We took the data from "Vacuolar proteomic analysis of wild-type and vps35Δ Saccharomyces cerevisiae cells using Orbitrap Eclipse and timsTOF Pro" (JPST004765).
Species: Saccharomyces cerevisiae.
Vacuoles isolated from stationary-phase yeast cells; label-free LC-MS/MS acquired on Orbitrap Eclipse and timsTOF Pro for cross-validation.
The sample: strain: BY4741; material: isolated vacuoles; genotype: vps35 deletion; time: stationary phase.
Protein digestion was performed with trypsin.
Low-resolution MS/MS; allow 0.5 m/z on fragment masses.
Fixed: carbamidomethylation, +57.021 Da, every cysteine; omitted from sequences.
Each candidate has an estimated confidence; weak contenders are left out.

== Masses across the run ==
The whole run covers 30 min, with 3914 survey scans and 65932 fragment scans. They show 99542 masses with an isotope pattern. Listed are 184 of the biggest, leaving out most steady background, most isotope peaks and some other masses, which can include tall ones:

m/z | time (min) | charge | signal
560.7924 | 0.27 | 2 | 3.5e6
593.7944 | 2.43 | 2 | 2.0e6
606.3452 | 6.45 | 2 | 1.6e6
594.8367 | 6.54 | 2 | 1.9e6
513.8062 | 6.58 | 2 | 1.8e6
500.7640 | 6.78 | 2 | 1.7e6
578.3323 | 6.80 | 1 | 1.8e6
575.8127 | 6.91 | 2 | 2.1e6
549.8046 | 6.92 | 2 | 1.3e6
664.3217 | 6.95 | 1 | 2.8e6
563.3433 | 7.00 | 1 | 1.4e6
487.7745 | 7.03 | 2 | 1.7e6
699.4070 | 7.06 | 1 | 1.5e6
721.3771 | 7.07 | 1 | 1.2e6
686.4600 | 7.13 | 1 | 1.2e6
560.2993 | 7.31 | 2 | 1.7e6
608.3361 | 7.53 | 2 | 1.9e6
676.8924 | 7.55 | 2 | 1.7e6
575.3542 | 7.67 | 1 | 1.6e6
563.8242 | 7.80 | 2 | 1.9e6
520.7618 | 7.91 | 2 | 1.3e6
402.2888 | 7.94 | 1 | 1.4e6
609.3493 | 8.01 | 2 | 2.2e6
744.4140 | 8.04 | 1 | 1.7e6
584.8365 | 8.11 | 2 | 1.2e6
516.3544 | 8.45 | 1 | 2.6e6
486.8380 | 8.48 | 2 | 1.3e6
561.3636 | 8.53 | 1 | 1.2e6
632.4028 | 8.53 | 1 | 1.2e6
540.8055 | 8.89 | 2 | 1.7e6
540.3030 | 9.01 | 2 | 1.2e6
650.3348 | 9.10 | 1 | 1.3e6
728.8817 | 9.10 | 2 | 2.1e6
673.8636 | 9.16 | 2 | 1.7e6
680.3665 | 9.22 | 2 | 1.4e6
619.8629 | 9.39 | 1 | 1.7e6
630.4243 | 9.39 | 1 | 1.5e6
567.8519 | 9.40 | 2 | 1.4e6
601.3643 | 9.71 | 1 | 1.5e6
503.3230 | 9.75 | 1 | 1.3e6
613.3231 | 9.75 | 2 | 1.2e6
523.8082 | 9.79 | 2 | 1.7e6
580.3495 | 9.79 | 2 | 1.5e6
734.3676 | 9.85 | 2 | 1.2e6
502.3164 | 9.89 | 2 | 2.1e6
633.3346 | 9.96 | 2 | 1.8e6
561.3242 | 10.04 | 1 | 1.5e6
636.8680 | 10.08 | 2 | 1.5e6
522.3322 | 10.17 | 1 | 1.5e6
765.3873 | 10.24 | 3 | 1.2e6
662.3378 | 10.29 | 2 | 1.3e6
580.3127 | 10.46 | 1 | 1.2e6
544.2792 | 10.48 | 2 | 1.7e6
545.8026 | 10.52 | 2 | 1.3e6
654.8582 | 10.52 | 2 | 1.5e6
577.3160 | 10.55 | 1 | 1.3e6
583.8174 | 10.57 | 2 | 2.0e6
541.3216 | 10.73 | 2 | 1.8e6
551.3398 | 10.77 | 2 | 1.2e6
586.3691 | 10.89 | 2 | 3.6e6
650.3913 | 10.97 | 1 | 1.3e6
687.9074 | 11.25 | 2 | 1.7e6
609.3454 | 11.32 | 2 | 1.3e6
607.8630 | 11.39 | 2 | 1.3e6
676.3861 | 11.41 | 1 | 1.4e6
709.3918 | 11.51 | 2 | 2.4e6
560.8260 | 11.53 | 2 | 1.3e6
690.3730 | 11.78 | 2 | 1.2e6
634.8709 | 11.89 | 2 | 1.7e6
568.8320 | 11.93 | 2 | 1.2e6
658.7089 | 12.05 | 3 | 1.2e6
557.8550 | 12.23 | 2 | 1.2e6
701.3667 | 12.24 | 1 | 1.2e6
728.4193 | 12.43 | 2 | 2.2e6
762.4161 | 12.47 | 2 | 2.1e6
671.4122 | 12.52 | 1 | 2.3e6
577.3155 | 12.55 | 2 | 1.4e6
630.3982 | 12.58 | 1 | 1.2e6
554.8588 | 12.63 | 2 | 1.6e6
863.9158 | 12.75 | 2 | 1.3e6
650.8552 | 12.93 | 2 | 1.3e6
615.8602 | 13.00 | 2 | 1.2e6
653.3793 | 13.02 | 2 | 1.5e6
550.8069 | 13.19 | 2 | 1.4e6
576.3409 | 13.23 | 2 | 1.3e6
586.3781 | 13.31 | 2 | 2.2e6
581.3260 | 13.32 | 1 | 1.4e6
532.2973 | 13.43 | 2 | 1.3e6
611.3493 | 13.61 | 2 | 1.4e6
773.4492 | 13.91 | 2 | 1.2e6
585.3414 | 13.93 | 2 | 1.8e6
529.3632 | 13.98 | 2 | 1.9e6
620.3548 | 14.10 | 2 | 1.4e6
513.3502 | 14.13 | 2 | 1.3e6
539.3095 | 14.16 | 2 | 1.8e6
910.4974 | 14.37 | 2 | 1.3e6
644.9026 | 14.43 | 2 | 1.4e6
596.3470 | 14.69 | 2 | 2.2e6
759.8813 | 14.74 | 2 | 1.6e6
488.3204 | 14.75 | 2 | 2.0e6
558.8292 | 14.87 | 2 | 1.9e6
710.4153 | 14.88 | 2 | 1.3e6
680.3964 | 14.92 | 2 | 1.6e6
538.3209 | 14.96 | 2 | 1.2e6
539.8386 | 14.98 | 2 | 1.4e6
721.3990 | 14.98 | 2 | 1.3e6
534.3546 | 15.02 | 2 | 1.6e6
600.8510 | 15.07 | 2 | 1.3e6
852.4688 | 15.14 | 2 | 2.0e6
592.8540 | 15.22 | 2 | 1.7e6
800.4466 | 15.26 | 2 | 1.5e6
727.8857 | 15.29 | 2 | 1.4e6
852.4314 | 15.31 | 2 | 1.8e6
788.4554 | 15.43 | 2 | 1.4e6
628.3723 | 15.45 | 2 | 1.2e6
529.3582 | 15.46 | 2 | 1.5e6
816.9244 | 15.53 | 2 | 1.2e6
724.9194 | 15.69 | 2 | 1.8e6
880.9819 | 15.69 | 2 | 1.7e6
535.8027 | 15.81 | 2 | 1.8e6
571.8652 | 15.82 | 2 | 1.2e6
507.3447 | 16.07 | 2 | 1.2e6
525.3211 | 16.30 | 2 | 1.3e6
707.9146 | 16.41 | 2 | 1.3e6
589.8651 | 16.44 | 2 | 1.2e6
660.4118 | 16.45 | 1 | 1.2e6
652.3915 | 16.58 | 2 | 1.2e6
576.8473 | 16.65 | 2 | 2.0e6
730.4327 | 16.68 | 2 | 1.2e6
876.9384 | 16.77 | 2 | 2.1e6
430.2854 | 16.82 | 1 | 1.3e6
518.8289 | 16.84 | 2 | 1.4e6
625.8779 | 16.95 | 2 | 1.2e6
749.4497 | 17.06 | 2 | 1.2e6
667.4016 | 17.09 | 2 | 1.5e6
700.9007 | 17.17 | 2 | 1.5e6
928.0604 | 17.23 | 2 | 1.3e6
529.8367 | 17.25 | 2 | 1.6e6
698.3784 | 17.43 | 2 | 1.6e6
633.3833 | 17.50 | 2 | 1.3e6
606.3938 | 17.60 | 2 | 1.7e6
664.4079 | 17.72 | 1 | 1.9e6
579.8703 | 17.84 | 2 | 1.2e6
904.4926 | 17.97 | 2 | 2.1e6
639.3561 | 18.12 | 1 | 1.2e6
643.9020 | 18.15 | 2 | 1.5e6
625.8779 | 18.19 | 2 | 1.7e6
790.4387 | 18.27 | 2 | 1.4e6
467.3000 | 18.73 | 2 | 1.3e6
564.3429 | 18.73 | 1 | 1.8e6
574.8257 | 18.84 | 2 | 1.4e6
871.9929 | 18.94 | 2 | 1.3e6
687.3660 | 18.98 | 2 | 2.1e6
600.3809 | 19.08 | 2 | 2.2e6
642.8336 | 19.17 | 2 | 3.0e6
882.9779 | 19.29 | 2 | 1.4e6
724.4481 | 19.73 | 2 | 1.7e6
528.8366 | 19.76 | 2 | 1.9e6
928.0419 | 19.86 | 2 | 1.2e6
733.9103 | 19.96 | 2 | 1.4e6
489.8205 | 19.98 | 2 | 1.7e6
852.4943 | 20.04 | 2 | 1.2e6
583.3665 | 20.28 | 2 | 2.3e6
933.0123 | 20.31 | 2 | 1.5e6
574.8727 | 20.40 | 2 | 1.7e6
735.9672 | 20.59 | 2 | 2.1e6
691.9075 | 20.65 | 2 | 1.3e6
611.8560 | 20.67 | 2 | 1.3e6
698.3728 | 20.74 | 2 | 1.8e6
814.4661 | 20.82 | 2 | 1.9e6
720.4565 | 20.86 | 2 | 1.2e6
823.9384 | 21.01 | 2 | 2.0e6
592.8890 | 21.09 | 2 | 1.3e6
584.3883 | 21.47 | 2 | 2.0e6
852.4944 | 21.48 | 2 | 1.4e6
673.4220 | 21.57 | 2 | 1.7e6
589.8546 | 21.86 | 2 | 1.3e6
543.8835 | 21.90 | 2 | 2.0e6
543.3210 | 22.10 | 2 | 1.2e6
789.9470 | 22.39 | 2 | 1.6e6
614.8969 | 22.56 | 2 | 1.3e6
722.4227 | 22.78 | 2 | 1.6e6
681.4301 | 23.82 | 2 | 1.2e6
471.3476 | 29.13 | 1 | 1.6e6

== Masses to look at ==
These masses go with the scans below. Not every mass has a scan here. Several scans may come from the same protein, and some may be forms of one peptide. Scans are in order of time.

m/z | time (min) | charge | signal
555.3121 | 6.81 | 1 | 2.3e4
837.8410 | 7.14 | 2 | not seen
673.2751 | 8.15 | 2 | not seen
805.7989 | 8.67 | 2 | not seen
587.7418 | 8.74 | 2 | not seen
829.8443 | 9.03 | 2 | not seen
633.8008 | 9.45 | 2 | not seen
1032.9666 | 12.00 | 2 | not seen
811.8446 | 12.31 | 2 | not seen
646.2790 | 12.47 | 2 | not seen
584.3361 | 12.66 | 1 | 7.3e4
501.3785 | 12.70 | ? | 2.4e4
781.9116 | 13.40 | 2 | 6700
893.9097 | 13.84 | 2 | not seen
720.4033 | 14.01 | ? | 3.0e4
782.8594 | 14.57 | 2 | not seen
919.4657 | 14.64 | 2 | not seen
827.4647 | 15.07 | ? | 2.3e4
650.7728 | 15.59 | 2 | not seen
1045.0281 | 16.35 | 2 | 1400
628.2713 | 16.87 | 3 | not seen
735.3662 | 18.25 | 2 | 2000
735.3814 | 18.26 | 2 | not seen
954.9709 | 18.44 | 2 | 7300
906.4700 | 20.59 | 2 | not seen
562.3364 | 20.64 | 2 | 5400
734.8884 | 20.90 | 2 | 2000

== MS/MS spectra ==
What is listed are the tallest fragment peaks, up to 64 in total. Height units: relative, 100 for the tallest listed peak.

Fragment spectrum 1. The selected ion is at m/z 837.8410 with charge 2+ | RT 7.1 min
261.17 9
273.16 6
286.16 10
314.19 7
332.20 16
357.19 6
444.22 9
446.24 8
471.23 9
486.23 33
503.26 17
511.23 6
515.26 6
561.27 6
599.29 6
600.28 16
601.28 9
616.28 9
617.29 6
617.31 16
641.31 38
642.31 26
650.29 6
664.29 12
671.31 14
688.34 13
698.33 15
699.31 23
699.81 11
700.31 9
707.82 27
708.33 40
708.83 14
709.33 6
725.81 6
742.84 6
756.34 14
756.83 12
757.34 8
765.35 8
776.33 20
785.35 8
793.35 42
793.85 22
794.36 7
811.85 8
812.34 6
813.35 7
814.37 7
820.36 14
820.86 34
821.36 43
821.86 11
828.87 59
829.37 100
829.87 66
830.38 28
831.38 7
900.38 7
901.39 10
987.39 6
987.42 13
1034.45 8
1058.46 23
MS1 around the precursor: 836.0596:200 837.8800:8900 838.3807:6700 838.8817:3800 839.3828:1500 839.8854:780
Peak labels: y3 = 261.17, y4-H2O = 314.19, y4 = 332.20, y5 = 446.24, y6-NH3 = 486.23, y6 = 503.26, b4-NH3 = 511.23, y7-H2O = 599.29, y7-NH3 = 600.28, y7 = 617.31, b5 = 641.31, y8-NH3 = 671.31, y8 = 688.34, b6 = 698.33, b14++ = 707.82, a7 = 785.35, b16++ = 793.35, b7 = 813.35, parent-H2O++ = 828.87, b8 = 900.38, b9 = 987.42, y12 = 1034.45, b10 = 1058.46
Peptide matches:
1. HQM[+15.9949]DLGDSSANGNANGA, firm
Protein: GTP-binding protein YPT31/YPT8 (YPT31, P38555)

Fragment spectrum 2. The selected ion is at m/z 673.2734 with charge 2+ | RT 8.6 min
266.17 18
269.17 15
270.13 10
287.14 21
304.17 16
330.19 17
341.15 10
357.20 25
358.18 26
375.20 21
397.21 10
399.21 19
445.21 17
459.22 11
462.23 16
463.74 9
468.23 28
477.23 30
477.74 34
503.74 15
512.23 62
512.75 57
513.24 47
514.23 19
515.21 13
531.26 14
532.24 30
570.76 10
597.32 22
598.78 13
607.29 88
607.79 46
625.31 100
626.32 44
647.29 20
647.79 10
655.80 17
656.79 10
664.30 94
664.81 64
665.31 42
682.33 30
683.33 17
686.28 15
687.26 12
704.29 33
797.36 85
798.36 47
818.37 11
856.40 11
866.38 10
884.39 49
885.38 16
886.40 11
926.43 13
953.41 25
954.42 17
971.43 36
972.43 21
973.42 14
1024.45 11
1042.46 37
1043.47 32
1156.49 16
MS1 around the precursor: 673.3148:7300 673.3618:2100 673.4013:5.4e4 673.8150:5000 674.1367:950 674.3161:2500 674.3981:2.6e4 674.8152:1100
Peak labels: b2 = 266.17, y3-NH3 = 287.14, y3 = 304.17, y4-H2O = 357.20, y4-NH3 = 358.18, y4 = 375.20, b3 = 397.21, y5-NH3 = 445.21, y5 = 462.23, b4 = 512.23, y6-H2O = 531.26, y6-NH3 = 532.24, a5 = 597.32, b5-H2O or b12++ = 607.29, b5 = 625.31, b5 M+1 = 626.32, y7-NH3 = 647.29, b6 = 682.33, b6 M+1 = 683.33, b7 = 797.36, b7 M+1 = 798.36, a8 = 856.40, b8-H2O = 866.38, b8 = 884.39, b8 M+1 = 885.38, b9-H2O = 953.41, b9 = 971.43, b9 M+1 = 972.43, b10-H2O = 1024.45, b10 = 1042.46, b11 = 1156.49
Peptide matches:
1. HQMDLGDSSANGN, firm
Protein: GTP-binding protein YPT31/YPT8 (YPT31, P38555)

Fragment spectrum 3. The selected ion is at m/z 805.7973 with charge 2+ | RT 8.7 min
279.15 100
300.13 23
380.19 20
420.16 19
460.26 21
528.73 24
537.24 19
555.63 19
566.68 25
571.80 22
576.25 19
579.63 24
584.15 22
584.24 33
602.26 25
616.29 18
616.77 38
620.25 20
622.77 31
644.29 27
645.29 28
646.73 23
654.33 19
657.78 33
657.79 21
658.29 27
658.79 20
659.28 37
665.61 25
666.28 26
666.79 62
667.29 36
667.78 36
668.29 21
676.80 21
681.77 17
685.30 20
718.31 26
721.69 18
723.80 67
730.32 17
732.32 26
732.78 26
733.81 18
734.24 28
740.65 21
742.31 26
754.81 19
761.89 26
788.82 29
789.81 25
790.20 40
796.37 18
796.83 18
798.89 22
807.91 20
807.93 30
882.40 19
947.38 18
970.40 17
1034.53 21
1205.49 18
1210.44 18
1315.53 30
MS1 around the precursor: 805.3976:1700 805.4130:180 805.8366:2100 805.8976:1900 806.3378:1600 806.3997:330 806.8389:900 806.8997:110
Peak labels: y2 = 279.15, y3 = 380.19, b11++ = 666.79, parent-H2O++ = 796.83, y8 = 947.38, b11-NH3 = 1315.53
Peptide matches:
1. DQYEQDHEDATME, good
Protein: Hsp90 co-chaperone Cdc37 (CDC37, P06101)

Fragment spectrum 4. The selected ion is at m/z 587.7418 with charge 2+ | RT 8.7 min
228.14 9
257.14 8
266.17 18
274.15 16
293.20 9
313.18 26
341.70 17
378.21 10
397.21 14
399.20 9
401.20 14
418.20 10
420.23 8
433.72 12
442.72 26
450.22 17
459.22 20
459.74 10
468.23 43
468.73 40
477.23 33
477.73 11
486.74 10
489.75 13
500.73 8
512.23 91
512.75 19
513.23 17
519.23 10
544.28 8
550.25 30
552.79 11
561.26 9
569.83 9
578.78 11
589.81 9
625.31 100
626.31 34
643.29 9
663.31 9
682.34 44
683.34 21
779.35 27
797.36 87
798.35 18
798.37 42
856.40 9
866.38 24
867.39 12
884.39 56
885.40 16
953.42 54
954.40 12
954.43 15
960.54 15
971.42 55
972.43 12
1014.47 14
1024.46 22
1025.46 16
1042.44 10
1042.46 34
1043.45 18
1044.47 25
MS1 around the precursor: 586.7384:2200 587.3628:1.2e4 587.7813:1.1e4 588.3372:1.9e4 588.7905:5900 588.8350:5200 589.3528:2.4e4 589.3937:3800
Against scan 2, the neutral mass is about 171.06 Da lighter. The peaks in common include scan 2's b3, b4, b5, b6, b7, b8, b9 and b10.
Peak labels: b2 = 266.17, y3-NH3 = 274.15, y4 = 378.21, b3 = 397.21, b4 = 512.23, y6 = 550.25, parent-H2O++ = 578.78, b5 = 625.31, b5 M+1 = 626.31, y7 = 663.31, b6 = 682.34, b6 M+1 = 683.34, b7-H2O = 779.35, b7 = 797.36, b7 M+1 = 798.35, a8 = 856.40, b8-H2O = 866.38, b8 = 884.39, b8 M+1 = 885.40, b9-H2O = 953.42, b9 = 971.42, b9 M+1 = 972.43, a10 = 1014.47, b10-H2O = 1024.46, b10 = 1042.46, b10 M+1 = 1043.45
Peptide matches:
1. HQMDLGDSSAN, firm
Protein: GTP-binding protein YPT31/YPT8 (YPT31, P38555)

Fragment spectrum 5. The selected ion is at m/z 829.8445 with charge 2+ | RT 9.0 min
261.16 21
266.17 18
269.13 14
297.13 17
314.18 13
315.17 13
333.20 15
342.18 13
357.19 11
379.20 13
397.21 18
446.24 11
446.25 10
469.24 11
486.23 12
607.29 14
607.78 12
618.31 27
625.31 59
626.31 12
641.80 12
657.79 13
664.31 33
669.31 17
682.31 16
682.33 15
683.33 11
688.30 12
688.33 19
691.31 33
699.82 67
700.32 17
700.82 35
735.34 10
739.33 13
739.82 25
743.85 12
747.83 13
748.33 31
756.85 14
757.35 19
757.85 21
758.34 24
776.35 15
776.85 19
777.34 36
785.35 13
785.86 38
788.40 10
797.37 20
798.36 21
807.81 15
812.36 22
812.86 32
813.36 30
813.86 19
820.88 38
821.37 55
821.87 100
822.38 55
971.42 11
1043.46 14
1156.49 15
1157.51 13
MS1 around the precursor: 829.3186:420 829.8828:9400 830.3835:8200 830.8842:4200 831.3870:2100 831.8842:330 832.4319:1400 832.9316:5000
Against scan 1, the neutral mass is about 15.99 Da lighter. The peaks in common include that scan's y3, y5 and y8. Shifted by that mass, divided by the ion's charge: scan 1's b5 to 625.31, b6 to 682.31, b7 to 797.37, b9 to 971.42, b14++ to 699.82.
Peak labels: y3 = 261.16, b2 = 266.17, y4-H2O = 314.18, y4-NH3 = 315.17, b3-H2O = 379.20, b3 = 397.21, y5 = 446.24, y6-NH3 or b9++ = 486.23, b5-H2O = 607.29, b5 = 625.31, b5 M+1 = 626.31, b6-H2O or b13++ = 664.31, b6 = 682.31, y8 = 688.33, b14++ = 699.82, y9-NH3 = 758.34, b7 = 797.37, parent-H2O++ = 820.88, b9 = 971.42, b11 = 1156.49, b11 M+1 = 1157.51
Peptide matches:
1. HQMDLGDSSANGNANGA, firm
Protein: GTP-binding protein YPT31/YPT8 (YPT31, P38555)

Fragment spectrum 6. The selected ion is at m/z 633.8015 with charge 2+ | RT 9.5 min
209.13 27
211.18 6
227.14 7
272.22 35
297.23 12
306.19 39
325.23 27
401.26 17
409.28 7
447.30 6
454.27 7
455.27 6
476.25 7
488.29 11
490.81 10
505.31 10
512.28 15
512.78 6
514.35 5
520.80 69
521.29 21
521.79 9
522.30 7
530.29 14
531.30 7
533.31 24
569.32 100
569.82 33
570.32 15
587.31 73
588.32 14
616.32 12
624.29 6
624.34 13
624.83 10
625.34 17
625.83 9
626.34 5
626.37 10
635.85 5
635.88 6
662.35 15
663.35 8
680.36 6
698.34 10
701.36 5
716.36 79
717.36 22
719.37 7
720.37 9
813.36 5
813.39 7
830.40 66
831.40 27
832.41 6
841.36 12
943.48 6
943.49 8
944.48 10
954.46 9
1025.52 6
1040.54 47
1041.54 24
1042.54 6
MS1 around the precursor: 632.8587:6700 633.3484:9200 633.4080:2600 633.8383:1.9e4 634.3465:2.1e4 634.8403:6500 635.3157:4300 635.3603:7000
Peak labels: b2-H2O = 209.13, b2 = 227.14, y2 = 272.22, b3-H2O = 306.19, y3 = 401.26, a4 = 409.28, y4-H2O = 512.28, y9++ = 520.80, y4 = 530.29, b5-H2O = 533.31, y10++ = 569.32, y5 = 587.31, y5 M+1 = 588.32, parent-H2O++ = 624.83, b6-H2O = 662.35, b6 = 680.36, y6-H2O = 698.34, y6 = 716.36, y6 M+1 = 717.36, b7-H2O = 719.37, b7-NH3 = 720.37, y7-NH3 = 813.39, y7 = 830.40, y7 M+1 = 831.40, y8 = 943.49, y9 = 1040.54, y9 M+1 = 1041.54
Peptide matches:
1. EPPLNEGEEPR, firm
Protein: 1,3-beta-glucan synthase component GSC2 (GSC2, P40989)

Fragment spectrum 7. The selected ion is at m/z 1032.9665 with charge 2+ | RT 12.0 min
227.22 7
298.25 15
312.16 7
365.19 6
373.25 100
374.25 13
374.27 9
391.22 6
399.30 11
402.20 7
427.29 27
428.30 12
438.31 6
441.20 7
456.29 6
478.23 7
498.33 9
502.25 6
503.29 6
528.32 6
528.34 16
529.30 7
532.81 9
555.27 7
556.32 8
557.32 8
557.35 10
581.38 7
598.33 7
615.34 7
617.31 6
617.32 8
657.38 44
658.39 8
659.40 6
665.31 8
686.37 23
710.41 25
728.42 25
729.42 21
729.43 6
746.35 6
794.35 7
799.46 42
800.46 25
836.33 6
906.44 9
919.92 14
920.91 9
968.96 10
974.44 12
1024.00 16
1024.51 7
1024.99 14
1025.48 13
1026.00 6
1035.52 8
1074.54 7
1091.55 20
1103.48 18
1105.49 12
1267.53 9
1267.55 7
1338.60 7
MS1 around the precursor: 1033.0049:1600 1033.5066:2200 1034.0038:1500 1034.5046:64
Peak labels: b2 = 227.22, b3 = 298.25, y3 = 373.25, y3 M+1 = 374.25, a4 = 399.30, b4 = 427.29, y4 = 502.25, a5 = 528.34, b5 = 556.32, y5 = 617.32, b6 = 657.38, b6 M+1 = 658.39, b7-H2O = 710.41, b7 = 728.42, y6 = 746.35, b8 = 799.46, b8 M+1 = 800.46, y16++ = 919.92, y8 = 974.44, parent-H2O++ = 1024.00, b10-NH3 = 1074.54, b10 = 1091.55, y9 = 1103.48
Peptide matches:
1. ILAEETAAYENNEDEPEK, firm
Protein: 1,3-beta-glucan synthase component GSC2 (GSC2, P40989)

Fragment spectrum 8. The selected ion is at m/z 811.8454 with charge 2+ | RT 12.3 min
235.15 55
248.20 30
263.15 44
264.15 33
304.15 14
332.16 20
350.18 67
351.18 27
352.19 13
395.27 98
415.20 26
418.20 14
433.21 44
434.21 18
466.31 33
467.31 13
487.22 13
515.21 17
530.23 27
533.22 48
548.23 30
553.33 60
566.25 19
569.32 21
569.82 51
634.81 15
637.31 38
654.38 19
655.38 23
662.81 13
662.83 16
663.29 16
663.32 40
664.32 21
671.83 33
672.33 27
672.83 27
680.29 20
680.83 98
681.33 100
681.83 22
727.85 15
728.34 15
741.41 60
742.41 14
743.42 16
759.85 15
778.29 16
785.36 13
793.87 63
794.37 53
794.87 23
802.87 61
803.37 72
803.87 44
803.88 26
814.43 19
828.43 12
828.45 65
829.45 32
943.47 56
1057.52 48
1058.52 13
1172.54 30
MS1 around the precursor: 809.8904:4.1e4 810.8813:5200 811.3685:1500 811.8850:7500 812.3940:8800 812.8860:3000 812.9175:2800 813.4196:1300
Peak labels: a2 = 235.15, y2 = 248.20, b2 = 263.15, b3-H2O = 332.16, b3 = 350.18, y3 = 395.27, b4-H2O = 433.21, y4 = 466.31, y4 M+1 = 467.31, b5-H2O = 548.23, y5 = 553.33, b5 = 566.25, y12++ or y6-NH3 = 637.31, y6 = 654.38, b6-NH3 = 663.29, b6 = 680.29, y13++ = 680.83, y7 = 741.41, y7 M+1 = 742.41, b7-NH3 = 778.29, parent-H2O++ = 802.87, y8 = 828.45, y8 M+1 = 829.45, y9 = 943.47, y10 = 1057.52, y10 M+1 = 1058.52, y11 = 1172.54
Peptide matches:
1. DFSTDNDSSTSAFTK, firm
Protein: Glutathione transferase 3 (GTT3, P39996)

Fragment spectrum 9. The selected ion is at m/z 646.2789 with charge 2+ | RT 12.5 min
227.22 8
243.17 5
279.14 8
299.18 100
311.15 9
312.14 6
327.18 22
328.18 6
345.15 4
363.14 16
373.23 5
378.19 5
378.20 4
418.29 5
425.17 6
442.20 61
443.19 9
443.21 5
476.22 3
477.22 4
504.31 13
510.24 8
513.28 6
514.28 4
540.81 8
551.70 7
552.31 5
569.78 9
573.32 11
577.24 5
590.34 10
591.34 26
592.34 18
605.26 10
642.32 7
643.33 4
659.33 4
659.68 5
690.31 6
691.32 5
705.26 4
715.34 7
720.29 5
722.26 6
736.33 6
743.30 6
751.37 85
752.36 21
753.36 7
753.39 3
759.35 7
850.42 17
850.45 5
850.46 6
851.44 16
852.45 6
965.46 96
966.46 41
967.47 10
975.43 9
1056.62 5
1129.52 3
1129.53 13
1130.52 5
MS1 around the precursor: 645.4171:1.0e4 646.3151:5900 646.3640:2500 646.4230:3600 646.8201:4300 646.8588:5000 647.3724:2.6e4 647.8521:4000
Peak labels: a2 = 299.18, b2 = 327.18, b3 = 442.20, b3 M+1 = 443.19, y4 = 504.31, a4 = 513.28, y5-H2O = 573.32, y5 = 591.34, y6 = 751.37, y6 M+1 = 752.36, y7 = 850.42, y8 = 965.46, y8 M+1 = 966.46
Peptide matches:
1. YYDVCSDIEK, firm
Protein: Hexokinase-2 (HXK2, P04807)

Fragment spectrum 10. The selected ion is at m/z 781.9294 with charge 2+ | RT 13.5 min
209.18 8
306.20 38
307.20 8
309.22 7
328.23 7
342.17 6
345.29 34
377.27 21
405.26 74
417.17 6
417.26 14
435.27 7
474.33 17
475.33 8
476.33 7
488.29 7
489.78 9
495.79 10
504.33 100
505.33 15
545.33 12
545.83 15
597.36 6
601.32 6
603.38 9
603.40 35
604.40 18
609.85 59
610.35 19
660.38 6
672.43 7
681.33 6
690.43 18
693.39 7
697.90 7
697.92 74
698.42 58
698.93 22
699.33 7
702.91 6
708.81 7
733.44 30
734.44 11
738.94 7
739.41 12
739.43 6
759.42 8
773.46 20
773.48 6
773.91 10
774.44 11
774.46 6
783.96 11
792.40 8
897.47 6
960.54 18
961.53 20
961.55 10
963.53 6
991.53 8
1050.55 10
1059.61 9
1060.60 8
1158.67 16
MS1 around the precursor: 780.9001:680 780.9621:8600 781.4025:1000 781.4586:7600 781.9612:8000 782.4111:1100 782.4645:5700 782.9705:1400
Peak labels: b3 = 306.20, y3-NH3 = 328.23, y3 = 345.29, a4 = 377.27, b4 = 405.26, y4 = 474.33, b10++ = 495.79, b5 = 504.33, b5 M+1 = 505.33, b11++ = 545.33, b6 = 603.40, b6 M+1 = 604.40, b12++ = 609.85, b7-H2O = 672.43, b7 = 690.43, y13++ = 697.92, y14++ = 733.44, y7 = 759.42, y9 = 960.54, y10 = 1059.61, y10 M+1 = 1060.60, y11 = 1158.67
Peptide matches:
1. PAHVVVSNGEVEVVK, firm
Protein: DnaJ-related protein SCJ1 (SCJ1, P25303)

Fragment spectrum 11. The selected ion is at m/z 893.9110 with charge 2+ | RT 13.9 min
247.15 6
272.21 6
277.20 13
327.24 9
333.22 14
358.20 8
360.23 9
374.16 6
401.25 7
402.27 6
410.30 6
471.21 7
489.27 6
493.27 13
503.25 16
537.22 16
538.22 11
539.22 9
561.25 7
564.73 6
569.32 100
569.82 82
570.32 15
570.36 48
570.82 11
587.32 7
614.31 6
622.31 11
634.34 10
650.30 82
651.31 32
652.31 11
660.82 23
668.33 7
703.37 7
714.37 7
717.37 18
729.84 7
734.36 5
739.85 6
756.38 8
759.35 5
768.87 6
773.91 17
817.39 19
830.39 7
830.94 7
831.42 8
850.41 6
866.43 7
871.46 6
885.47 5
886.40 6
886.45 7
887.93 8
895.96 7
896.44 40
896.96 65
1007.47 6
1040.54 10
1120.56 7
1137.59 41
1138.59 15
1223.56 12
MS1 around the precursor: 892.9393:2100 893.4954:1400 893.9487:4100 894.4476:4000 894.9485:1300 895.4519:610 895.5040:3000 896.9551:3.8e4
Relative to scan 6, this peptide measures about 520.22 Da heavier. Recurring here: that scan's y2, y3, y5, y7, y9 and y10++.
Peak labels: y2 = 272.21, b2 = 277.20, b3-H2O = 374.16, y3 = 401.25, a4 = 493.27, b4-H2O = 503.25, y10++ = 569.32, y5 = 587.32, a5 = 622.31, b5 = 650.30, b5 M+1 = 651.31, y7 = 830.39, y9 = 1040.54, y10-NH3 = 1120.56, y10 = 1137.59, y10 M+1 = 1138.59
Peptide matches:
1. YLDEEPPLNEGEEPR, firm
Protein: 1,3-beta-glucan synthase component GSC2 (GSC2, P40989)

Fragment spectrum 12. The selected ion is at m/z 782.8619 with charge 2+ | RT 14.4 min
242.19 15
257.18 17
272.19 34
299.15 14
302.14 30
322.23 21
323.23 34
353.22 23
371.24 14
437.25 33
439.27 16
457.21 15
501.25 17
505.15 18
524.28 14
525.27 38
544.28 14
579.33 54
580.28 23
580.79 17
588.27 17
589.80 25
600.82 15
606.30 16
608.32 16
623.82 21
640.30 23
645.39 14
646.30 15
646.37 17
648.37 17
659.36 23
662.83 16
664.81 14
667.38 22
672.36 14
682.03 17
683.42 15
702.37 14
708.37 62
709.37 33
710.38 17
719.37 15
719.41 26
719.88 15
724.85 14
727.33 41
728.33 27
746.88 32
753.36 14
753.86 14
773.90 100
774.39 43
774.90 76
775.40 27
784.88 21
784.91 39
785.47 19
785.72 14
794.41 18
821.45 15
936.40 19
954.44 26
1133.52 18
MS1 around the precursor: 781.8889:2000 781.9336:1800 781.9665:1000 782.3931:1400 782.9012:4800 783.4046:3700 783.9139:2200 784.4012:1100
Peak labels: b2 = 242.19, y2 = 322.23, b3-H2O = 353.22, b3 = 371.24, y3 = 437.25, b5-H2O = 525.27, y5 = 579.33, y5 M+1 = 580.28, b6-NH3 = 640.30, y6 = 708.37, y6 M+1 = 709.37, b7-NH3 = 727.33, parent-H2O++ = 773.90, y7 = 821.45
Peptide matches:
1. QIEGDNSLEAADFR, firm
Protein: 1,3-beta-glucan synthase component GSC2 (GSC2, P40989)

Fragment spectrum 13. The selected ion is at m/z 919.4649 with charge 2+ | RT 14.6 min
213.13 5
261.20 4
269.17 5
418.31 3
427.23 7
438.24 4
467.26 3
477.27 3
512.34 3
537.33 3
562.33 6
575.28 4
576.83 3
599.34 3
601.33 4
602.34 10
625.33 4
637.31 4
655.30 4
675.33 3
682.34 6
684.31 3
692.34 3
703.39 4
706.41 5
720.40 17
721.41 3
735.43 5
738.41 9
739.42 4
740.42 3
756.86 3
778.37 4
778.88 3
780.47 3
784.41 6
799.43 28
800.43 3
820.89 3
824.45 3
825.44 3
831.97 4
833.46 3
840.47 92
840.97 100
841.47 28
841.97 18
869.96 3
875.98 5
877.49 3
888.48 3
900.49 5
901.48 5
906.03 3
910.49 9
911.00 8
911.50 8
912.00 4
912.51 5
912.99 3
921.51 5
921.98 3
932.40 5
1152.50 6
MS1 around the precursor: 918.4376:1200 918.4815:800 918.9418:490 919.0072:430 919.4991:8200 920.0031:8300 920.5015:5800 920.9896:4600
Peak labels: y2 = 261.20, b5 = 427.23, y5 = 601.33, b7 = 625.33, y6-H2O = 684.31, b8-H2O = 720.40, b8 = 738.41, b8 M+1 = 739.42, y7 = 799.43, y7 M+1 = 800.43, y16++ = 840.47, y8 = 900.49, parent-H2O++ = 910.49, b10-NH3 = 921.51
Peptide matches:
1. SAPNGPTISLTPTPNENK, firm
Protein: GTP-binding protein YPT31/YPT8 (YPT31, P38555)

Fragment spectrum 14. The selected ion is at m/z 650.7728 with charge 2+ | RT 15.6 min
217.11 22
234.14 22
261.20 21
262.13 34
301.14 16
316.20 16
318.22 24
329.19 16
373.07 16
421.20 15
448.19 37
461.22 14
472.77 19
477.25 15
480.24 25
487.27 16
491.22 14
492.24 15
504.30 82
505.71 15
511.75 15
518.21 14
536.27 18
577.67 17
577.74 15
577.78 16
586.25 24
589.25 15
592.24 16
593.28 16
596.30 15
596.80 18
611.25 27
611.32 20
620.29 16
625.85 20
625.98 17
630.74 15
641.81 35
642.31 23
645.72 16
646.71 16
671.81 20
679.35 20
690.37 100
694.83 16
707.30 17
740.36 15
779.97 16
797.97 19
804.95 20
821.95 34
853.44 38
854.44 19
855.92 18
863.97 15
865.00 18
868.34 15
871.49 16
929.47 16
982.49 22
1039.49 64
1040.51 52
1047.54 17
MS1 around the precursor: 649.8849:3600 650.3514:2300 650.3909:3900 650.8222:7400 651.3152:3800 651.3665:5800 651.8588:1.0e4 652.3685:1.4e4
Peak labels: a2 = 234.14, y2 = 261.20, b2 = 262.13, b3-H2O or y3-NH3 = 301.14, y3 = 318.22, b4 = 448.19, y4-NH3 = 487.27, y4 = 504.30, b5-H2O = 593.28, b5 = 611.25, parent-H2O++ = 641.81, y5 = 690.37, y6 = 853.44, y6 M+1 = 854.44, y7 = 982.49, y8 = 1039.49
Peptide matches:
1. CTGEYWWGNK, firm
Protein: 1,3-beta-glucan synthase component GSC2 (GSC2, P40989)

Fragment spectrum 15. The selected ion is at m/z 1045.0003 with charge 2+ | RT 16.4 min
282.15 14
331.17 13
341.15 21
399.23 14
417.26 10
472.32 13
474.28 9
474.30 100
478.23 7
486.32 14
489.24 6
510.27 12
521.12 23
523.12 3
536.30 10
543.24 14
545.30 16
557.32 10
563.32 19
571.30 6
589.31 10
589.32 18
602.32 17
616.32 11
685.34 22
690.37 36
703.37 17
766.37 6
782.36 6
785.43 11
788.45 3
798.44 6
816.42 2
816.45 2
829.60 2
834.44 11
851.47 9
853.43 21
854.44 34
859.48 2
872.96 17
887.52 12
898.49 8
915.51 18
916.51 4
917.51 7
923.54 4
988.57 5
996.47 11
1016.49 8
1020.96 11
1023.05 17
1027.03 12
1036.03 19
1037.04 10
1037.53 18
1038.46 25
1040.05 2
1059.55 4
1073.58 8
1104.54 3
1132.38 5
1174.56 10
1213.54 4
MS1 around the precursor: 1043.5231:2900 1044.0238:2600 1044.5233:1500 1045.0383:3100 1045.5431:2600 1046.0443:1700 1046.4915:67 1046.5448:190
Peak labels: y4 = 474.30, b5 = 545.30, y5-H2O = 571.30, y5 = 589.32, b6 = 602.32, b7-H2O = 685.34, y6 = 690.37, b7 = 703.37, a8 = 788.45, b8-H2O = 798.44, b8 = 816.42, y7 = 853.43, a9 = 887.52, b9-NH3 = 898.49, b9 = 915.51, b9 M+1 = 916.51, y18++ = 988.57, y8 = 1016.49, parent-H2O++ = 1036.03, b11 = 1073.58, y10 = 1174.56
Peptide matches:
1. INDTTGTLVASYYTDPETK, firm
Protein: Hexokinase-2 (HXK2, P04807)

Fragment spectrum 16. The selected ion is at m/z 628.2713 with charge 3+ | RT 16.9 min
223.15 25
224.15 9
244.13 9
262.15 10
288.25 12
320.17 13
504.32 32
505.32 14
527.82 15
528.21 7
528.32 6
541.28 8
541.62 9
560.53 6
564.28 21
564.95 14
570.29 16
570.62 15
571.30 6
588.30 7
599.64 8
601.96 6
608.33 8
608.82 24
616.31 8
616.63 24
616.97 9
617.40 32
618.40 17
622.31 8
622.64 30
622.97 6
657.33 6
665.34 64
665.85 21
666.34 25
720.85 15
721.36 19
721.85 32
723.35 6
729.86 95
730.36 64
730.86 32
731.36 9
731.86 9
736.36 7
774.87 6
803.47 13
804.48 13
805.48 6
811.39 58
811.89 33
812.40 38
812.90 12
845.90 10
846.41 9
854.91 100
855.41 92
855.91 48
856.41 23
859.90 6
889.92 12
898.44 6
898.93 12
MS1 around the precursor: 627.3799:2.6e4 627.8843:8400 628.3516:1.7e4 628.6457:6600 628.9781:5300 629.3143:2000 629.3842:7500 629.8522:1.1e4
Peak labels: b3-H2O = 244.13, b3 = 262.15, y2 = 288.25, y4 = 504.32, y4 M+1 = 505.32, y8++ = 528.21, y9++ = 608.33, y5 = 617.40, y5 M+1 = 618.40, parent-H2O+++ = 622.64, y10++ = 665.34, y11++ = 729.86, y6 = 803.47, y12++ = 811.39, b14-H2O++ or y13-H2O++ = 845.90, y13++ or b14++ = 854.91, y14++ = 898.44
Peptide matches:
1. SSSYENCN[+0.9840]HWLSELR, fair
2. SSSYEN[+0.9840]CNHWLSELR, speculative
Protein: GTP-binding protein YPT31/YPT8 (YPT31, P38555)

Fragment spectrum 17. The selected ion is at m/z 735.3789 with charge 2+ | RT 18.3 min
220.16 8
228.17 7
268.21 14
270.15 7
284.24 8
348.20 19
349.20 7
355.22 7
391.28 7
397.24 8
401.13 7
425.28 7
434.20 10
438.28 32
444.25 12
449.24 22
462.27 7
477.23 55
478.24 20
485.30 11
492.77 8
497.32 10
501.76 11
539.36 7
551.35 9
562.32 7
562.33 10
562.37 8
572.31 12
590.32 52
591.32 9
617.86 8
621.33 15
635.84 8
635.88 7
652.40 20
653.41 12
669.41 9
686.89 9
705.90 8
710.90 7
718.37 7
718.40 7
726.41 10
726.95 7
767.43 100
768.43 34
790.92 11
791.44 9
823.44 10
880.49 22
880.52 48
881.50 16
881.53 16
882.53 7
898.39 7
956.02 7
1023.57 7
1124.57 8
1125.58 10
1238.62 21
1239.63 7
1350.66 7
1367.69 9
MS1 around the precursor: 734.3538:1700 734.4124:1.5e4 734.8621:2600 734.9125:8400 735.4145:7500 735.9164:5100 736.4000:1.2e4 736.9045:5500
Peak labels: b3 = 348.20, y3 = 438.28, a4 = 449.24, b4 = 477.23, b4 M+1 = 478.24, y8++ = 497.32, y4 = 551.35, a5 = 562.33, b5-H2O = 572.31, b5 = 590.32, b5 M+1 = 591.32, y5 = 652.40, parent-H2O++ = 726.41, y6 = 767.43, y6 M+1 = 768.43, y7 = 880.52, y7 M+1 = 881.50
Peptide matches:
1. AFEELIN[+0.9840]TIYQK, firm
Protein: GTP-binding protein YPT31/YPT8 (YPT31, P38555)

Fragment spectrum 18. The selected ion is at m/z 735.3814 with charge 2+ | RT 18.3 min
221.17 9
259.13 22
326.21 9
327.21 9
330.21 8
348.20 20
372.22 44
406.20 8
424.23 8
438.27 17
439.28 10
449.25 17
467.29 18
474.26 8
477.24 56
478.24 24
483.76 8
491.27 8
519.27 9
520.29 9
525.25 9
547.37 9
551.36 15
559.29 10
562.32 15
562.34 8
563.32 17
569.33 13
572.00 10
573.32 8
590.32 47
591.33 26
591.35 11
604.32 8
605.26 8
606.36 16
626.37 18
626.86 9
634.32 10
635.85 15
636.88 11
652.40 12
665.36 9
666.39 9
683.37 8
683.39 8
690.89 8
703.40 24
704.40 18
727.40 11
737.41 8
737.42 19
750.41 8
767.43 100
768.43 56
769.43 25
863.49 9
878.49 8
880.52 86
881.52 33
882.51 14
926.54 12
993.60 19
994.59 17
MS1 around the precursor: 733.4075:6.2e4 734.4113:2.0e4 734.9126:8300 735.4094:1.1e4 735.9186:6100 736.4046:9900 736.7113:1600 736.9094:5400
The same precursor as scan 17 and at about the same time. Shared peaks include scan 17's b3, b4, b5, y3, y4, y5, y6 and y7.
Peak labels: b3-H2O = 330.21, b3 = 348.20, y3 = 438.27, a4 = 449.25, b4 = 477.24, b4 M+1 = 478.24, y4 = 551.36, a5 = 562.32, b5 = 590.32, y10++ = 626.37, y5 = 652.40, b6 = 703.40, y6-NH3 = 750.41, y6 = 767.43, y6 M+1 = 768.43, y7-NH3 = 863.49, y7 = 880.52, y7 M+1 = 881.52, y8 = 993.60
Peptide matches:
1. AFEELIN[+0.9840]TIYQK, firm
Protein: GTP-binding protein YPT31/YPT8 (YPT31, P38555)

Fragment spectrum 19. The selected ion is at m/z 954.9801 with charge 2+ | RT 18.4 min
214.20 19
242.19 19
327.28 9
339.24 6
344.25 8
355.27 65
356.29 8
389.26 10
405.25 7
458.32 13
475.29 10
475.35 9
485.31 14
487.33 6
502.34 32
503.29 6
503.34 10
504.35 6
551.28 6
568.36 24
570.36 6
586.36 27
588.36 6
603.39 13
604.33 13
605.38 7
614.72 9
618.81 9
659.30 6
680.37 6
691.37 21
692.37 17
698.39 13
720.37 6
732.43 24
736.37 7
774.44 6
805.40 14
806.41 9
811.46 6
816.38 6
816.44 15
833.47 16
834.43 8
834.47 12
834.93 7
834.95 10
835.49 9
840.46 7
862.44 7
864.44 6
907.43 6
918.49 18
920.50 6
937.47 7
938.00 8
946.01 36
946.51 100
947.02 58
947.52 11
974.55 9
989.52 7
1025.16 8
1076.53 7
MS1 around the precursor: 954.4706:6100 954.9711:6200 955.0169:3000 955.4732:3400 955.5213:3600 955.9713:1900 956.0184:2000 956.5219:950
Peak labels: a2 = 214.20, b2 = 242.19, a3 = 327.28, y3-NH3 = 344.25, b3 = 355.27, b3 M+1 = 356.29, y4-NH3 = 458.32, y4 = 475.29, b4-NH3 = 485.31, b4 = 502.34, b4 M+1 = 503.29, b5-NH3 or y5-H2O = 586.36, b5 = 603.39, y5 = 604.33, y6 = 691.37, b6 = 732.43, y7 = 805.40, y7 M+1 = 806.41, b7-NH3 = 816.44, b7 = 833.47, b7 M+1 = 834.43, y8 = 918.49, b8 = 920.50, parent-H2O++ = 946.01, b9-NH3 = 974.55, y9 = 989.52, y10 = 1076.53
Peptide matches:
1. QLLFTETSALNSENVDK, firm
Protein: GTP-binding protein YPT31/YPT8 (YPT31, P38555)

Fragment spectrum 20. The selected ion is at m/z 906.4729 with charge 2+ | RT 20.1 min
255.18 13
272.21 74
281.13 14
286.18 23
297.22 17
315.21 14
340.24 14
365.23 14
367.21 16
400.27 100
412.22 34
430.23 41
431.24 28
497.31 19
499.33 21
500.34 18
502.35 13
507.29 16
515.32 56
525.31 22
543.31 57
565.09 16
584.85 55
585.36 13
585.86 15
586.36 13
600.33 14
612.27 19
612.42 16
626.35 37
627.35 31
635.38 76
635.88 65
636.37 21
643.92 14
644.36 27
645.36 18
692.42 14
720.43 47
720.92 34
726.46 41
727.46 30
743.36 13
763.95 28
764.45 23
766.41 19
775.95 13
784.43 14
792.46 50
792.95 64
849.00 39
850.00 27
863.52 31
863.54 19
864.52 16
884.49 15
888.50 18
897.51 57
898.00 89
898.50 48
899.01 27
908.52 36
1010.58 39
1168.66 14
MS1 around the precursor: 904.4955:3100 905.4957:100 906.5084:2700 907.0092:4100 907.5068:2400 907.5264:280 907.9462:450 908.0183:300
Peak labels: y2-NH3 = 255.18, y2 = 272.21, b3 = 286.18, y3 = 400.27, b5-H2O = 412.22, b5 = 430.23, y4 = 499.33, a6 = 515.32, b6-H2O = 525.31, b6 = 543.31, y10++ = 584.85, y5 = 612.27, b7-H2O = 626.35, y11++ = 635.38, b7 = 644.36, y13++ = 720.43, y6 = 726.46, y14++ = 763.95, b9-H2O = 784.43, y15++ = 792.46, y16++ = 849.00, y7 = 863.52, parent-H2O++ = 897.51, y8 = 1010.58, y10 = 1168.66
Peptide matches:
1. DLGSGLTGTFHNLVQPR, firm
Protein: 1,3-beta-glucan synthase component GSC2 (GSC2, P40989)

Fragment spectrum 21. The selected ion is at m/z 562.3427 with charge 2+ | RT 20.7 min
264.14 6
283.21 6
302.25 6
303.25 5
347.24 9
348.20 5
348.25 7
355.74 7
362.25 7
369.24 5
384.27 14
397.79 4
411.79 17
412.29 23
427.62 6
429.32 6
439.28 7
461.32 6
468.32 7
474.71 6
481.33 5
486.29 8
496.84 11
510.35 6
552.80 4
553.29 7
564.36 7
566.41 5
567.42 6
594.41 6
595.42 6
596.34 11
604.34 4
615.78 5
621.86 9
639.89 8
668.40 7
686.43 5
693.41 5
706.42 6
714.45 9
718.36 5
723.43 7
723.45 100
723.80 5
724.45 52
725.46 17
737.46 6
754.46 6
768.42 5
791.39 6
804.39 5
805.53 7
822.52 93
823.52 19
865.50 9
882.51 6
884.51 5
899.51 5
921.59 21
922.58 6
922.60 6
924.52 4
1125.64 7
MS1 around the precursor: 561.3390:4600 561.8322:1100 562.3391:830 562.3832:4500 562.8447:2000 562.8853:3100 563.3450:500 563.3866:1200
Peak labels: y3 = 302.25, b3 = 384.27, b7++ = 411.79, b4 = 481.33, b9++ = 496.84, a5 = 566.41, b5 = 594.41, b6-NH3 = 706.42, b6 = 723.45, b7-NH3 = 805.53, b7 = 822.52, b7 M+1 = 823.52, b8 = 921.59, b8 M+1 = 922.58
Peptide matches:
1. RNIPIEVVAL, firm
Protein: Hexokinase-2 (HXK2, P04807)

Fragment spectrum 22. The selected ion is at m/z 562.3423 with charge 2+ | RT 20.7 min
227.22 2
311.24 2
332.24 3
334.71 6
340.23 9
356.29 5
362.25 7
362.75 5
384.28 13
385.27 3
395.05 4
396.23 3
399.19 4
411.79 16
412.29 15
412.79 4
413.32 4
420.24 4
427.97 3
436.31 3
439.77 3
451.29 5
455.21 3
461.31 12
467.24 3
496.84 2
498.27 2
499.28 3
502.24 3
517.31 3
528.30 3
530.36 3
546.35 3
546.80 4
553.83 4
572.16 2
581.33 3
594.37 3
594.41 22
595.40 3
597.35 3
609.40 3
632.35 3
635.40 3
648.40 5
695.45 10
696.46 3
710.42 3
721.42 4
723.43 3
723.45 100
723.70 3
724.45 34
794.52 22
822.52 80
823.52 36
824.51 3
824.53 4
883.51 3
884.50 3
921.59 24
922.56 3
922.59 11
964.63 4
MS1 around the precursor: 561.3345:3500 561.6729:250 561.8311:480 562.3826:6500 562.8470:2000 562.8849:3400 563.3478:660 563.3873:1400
Same precursor as scan 21 and at about the same time. The peaks in common include that scan's b3, b5, b6, b7, b7++ and b8.
Peak labels: a3 = 356.29, b3 = 384.28, b3 M+1 = 385.27, b7++ = 411.79, b8++ = 461.31, y5 = 530.36, b5 = 594.41, b5 M+1 = 595.40, a6 = 695.45, b6 = 723.45, a7 = 794.52, b7 = 822.52, b7 M+1 = 823.52, b8 = 921.59, b8 M+1 = 922.56, a9 = 964.63
Peptide matches:
1. RNIPIEVVAL, good
Protein: Hexokinase-2 (HXK2, P04807)

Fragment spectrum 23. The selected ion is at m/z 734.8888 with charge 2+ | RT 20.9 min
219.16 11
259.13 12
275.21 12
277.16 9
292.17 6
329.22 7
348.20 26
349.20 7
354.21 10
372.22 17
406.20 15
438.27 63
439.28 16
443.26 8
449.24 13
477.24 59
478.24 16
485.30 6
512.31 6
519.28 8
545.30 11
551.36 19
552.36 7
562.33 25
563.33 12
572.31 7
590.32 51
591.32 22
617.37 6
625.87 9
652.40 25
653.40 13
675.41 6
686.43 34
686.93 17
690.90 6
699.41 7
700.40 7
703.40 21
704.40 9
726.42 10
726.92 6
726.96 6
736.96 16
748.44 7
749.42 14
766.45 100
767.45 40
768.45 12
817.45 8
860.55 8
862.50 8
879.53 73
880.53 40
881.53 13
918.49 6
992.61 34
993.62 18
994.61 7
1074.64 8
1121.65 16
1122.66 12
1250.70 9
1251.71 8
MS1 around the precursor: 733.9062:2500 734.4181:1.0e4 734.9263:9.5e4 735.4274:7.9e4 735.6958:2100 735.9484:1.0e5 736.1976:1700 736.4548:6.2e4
Compared with scan 17, the neutral mass is about 0.98 Da lighter. Shared peaks include that scan's b3, b4, b5, y3, y4 and y5.
Peak labels: b2 = 219.16, y2 = 275.21, b3 = 348.20, y3 = 438.27, y3 M+1 = 439.28, a4 = 449.24, b4 = 477.24, b4 M+1 = 478.24, y4 = 551.36, y4 M+1 = 552.36, a5 = 562.33, b5-H2O = 572.31, b5 = 590.32, b5 M+1 = 591.32, y10++ = 625.87, y5 = 652.40, y5 M+1 = 653.40, a6 = 675.41, y11++ = 699.41, b6 = 703.40, b6 M+1 = 704.40, y6-H2O = 748.44, y6-NH3 = 749.42, y6 = 766.45, y6 M+1 = 767.45, b7 = 817.45, y7-NH3 = 862.50, y7 = 879.53, y7 M+1 = 880.53, b8 = 918.49, y8 = 992.61, y8 M+1 = 993.62, y9 = 1121.65, y9 M+1 = 1122.66, y10 = 1250.70, y10 M+1 = 1251.71
Peptide matches:
1. AFEELINTIYQK, firm
Protein: GTP-binding protein YPT31/YPT8 (YPT31, P38555)

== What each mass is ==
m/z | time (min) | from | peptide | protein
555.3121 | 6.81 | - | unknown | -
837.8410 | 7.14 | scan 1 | HQM[+15.9949]DLGDSSANGNANGA | YPT31
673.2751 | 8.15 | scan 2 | HQMDLGDSSANGN | YPT31
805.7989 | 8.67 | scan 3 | DQYEQDHEDATME | CDC37
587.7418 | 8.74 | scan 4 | HQMDLGDSSAN | YPT31
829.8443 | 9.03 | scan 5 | HQMDLGDSSANGNANGA | YPT31
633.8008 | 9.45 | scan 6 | EPPLNEGEEPR | GSC2
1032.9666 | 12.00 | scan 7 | ILAEETAAYENNEDEPEK | GSC2
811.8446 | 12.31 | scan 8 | DFSTDNDSSTSAFTK | GTT3
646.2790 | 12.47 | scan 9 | YYDVCSDIEK | HXK2
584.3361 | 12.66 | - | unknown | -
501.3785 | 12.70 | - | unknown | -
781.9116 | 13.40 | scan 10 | PAHVVVSNGEVEVVK | SCJ1
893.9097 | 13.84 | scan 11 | YLDEEPPLNEGEEPR | GSC2
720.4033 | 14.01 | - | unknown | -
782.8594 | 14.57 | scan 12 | QIEGDNSLEAADFR | GSC2
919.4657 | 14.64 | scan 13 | SAPNGPTISLTPTPNENK | YPT31
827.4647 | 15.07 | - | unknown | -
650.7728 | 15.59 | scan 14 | CTGEYWWGNK | GSC2
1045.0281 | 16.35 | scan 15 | INDTTGTLVASYYTDPETK | HXK2
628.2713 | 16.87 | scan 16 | SSSYENCN[+0.9840]HWLSELR (site uncertain) | YPT31
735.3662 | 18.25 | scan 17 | AFEELIN[+0.9840]TIYQK | YPT31
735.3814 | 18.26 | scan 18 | AFEELIN[+0.9840]TIYQK | YPT31
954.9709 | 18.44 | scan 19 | QLLFTETSALNSENVDK | YPT31
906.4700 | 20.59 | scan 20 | DLGSGLTGTFHNLVQPR | GSC2
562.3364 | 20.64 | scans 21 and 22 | RNIPIEVVAL | HXK2
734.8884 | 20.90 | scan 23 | AFEELINTIYQK | YPT31

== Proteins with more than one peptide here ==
- Scans 1, 2, 4, 5, 13, 16, 17, 18, 19 and 23: 7 peptides of GTP-binding protein YPT31/YPT8 (YPT31, P38555). These scans cover residues 98-112, 149-177 and 181-215 of its 223 residues.
- Scans 6, 7, 11, 12, 14 and 20: 6 peptides of 1,3-beta-glucan synthase component GSC2 (GSC2, P40989). These scans cover residues 294-307, 677-686, 912-929, 1051-1065 and 1847-1863 of its 1895 residues.
- Scans 9, 15, 21 and 22: 3 peptides of Hexokinase-2 (HXK2, P04807). These scans cover residues 199-227 and 240-249 of its 486 residues.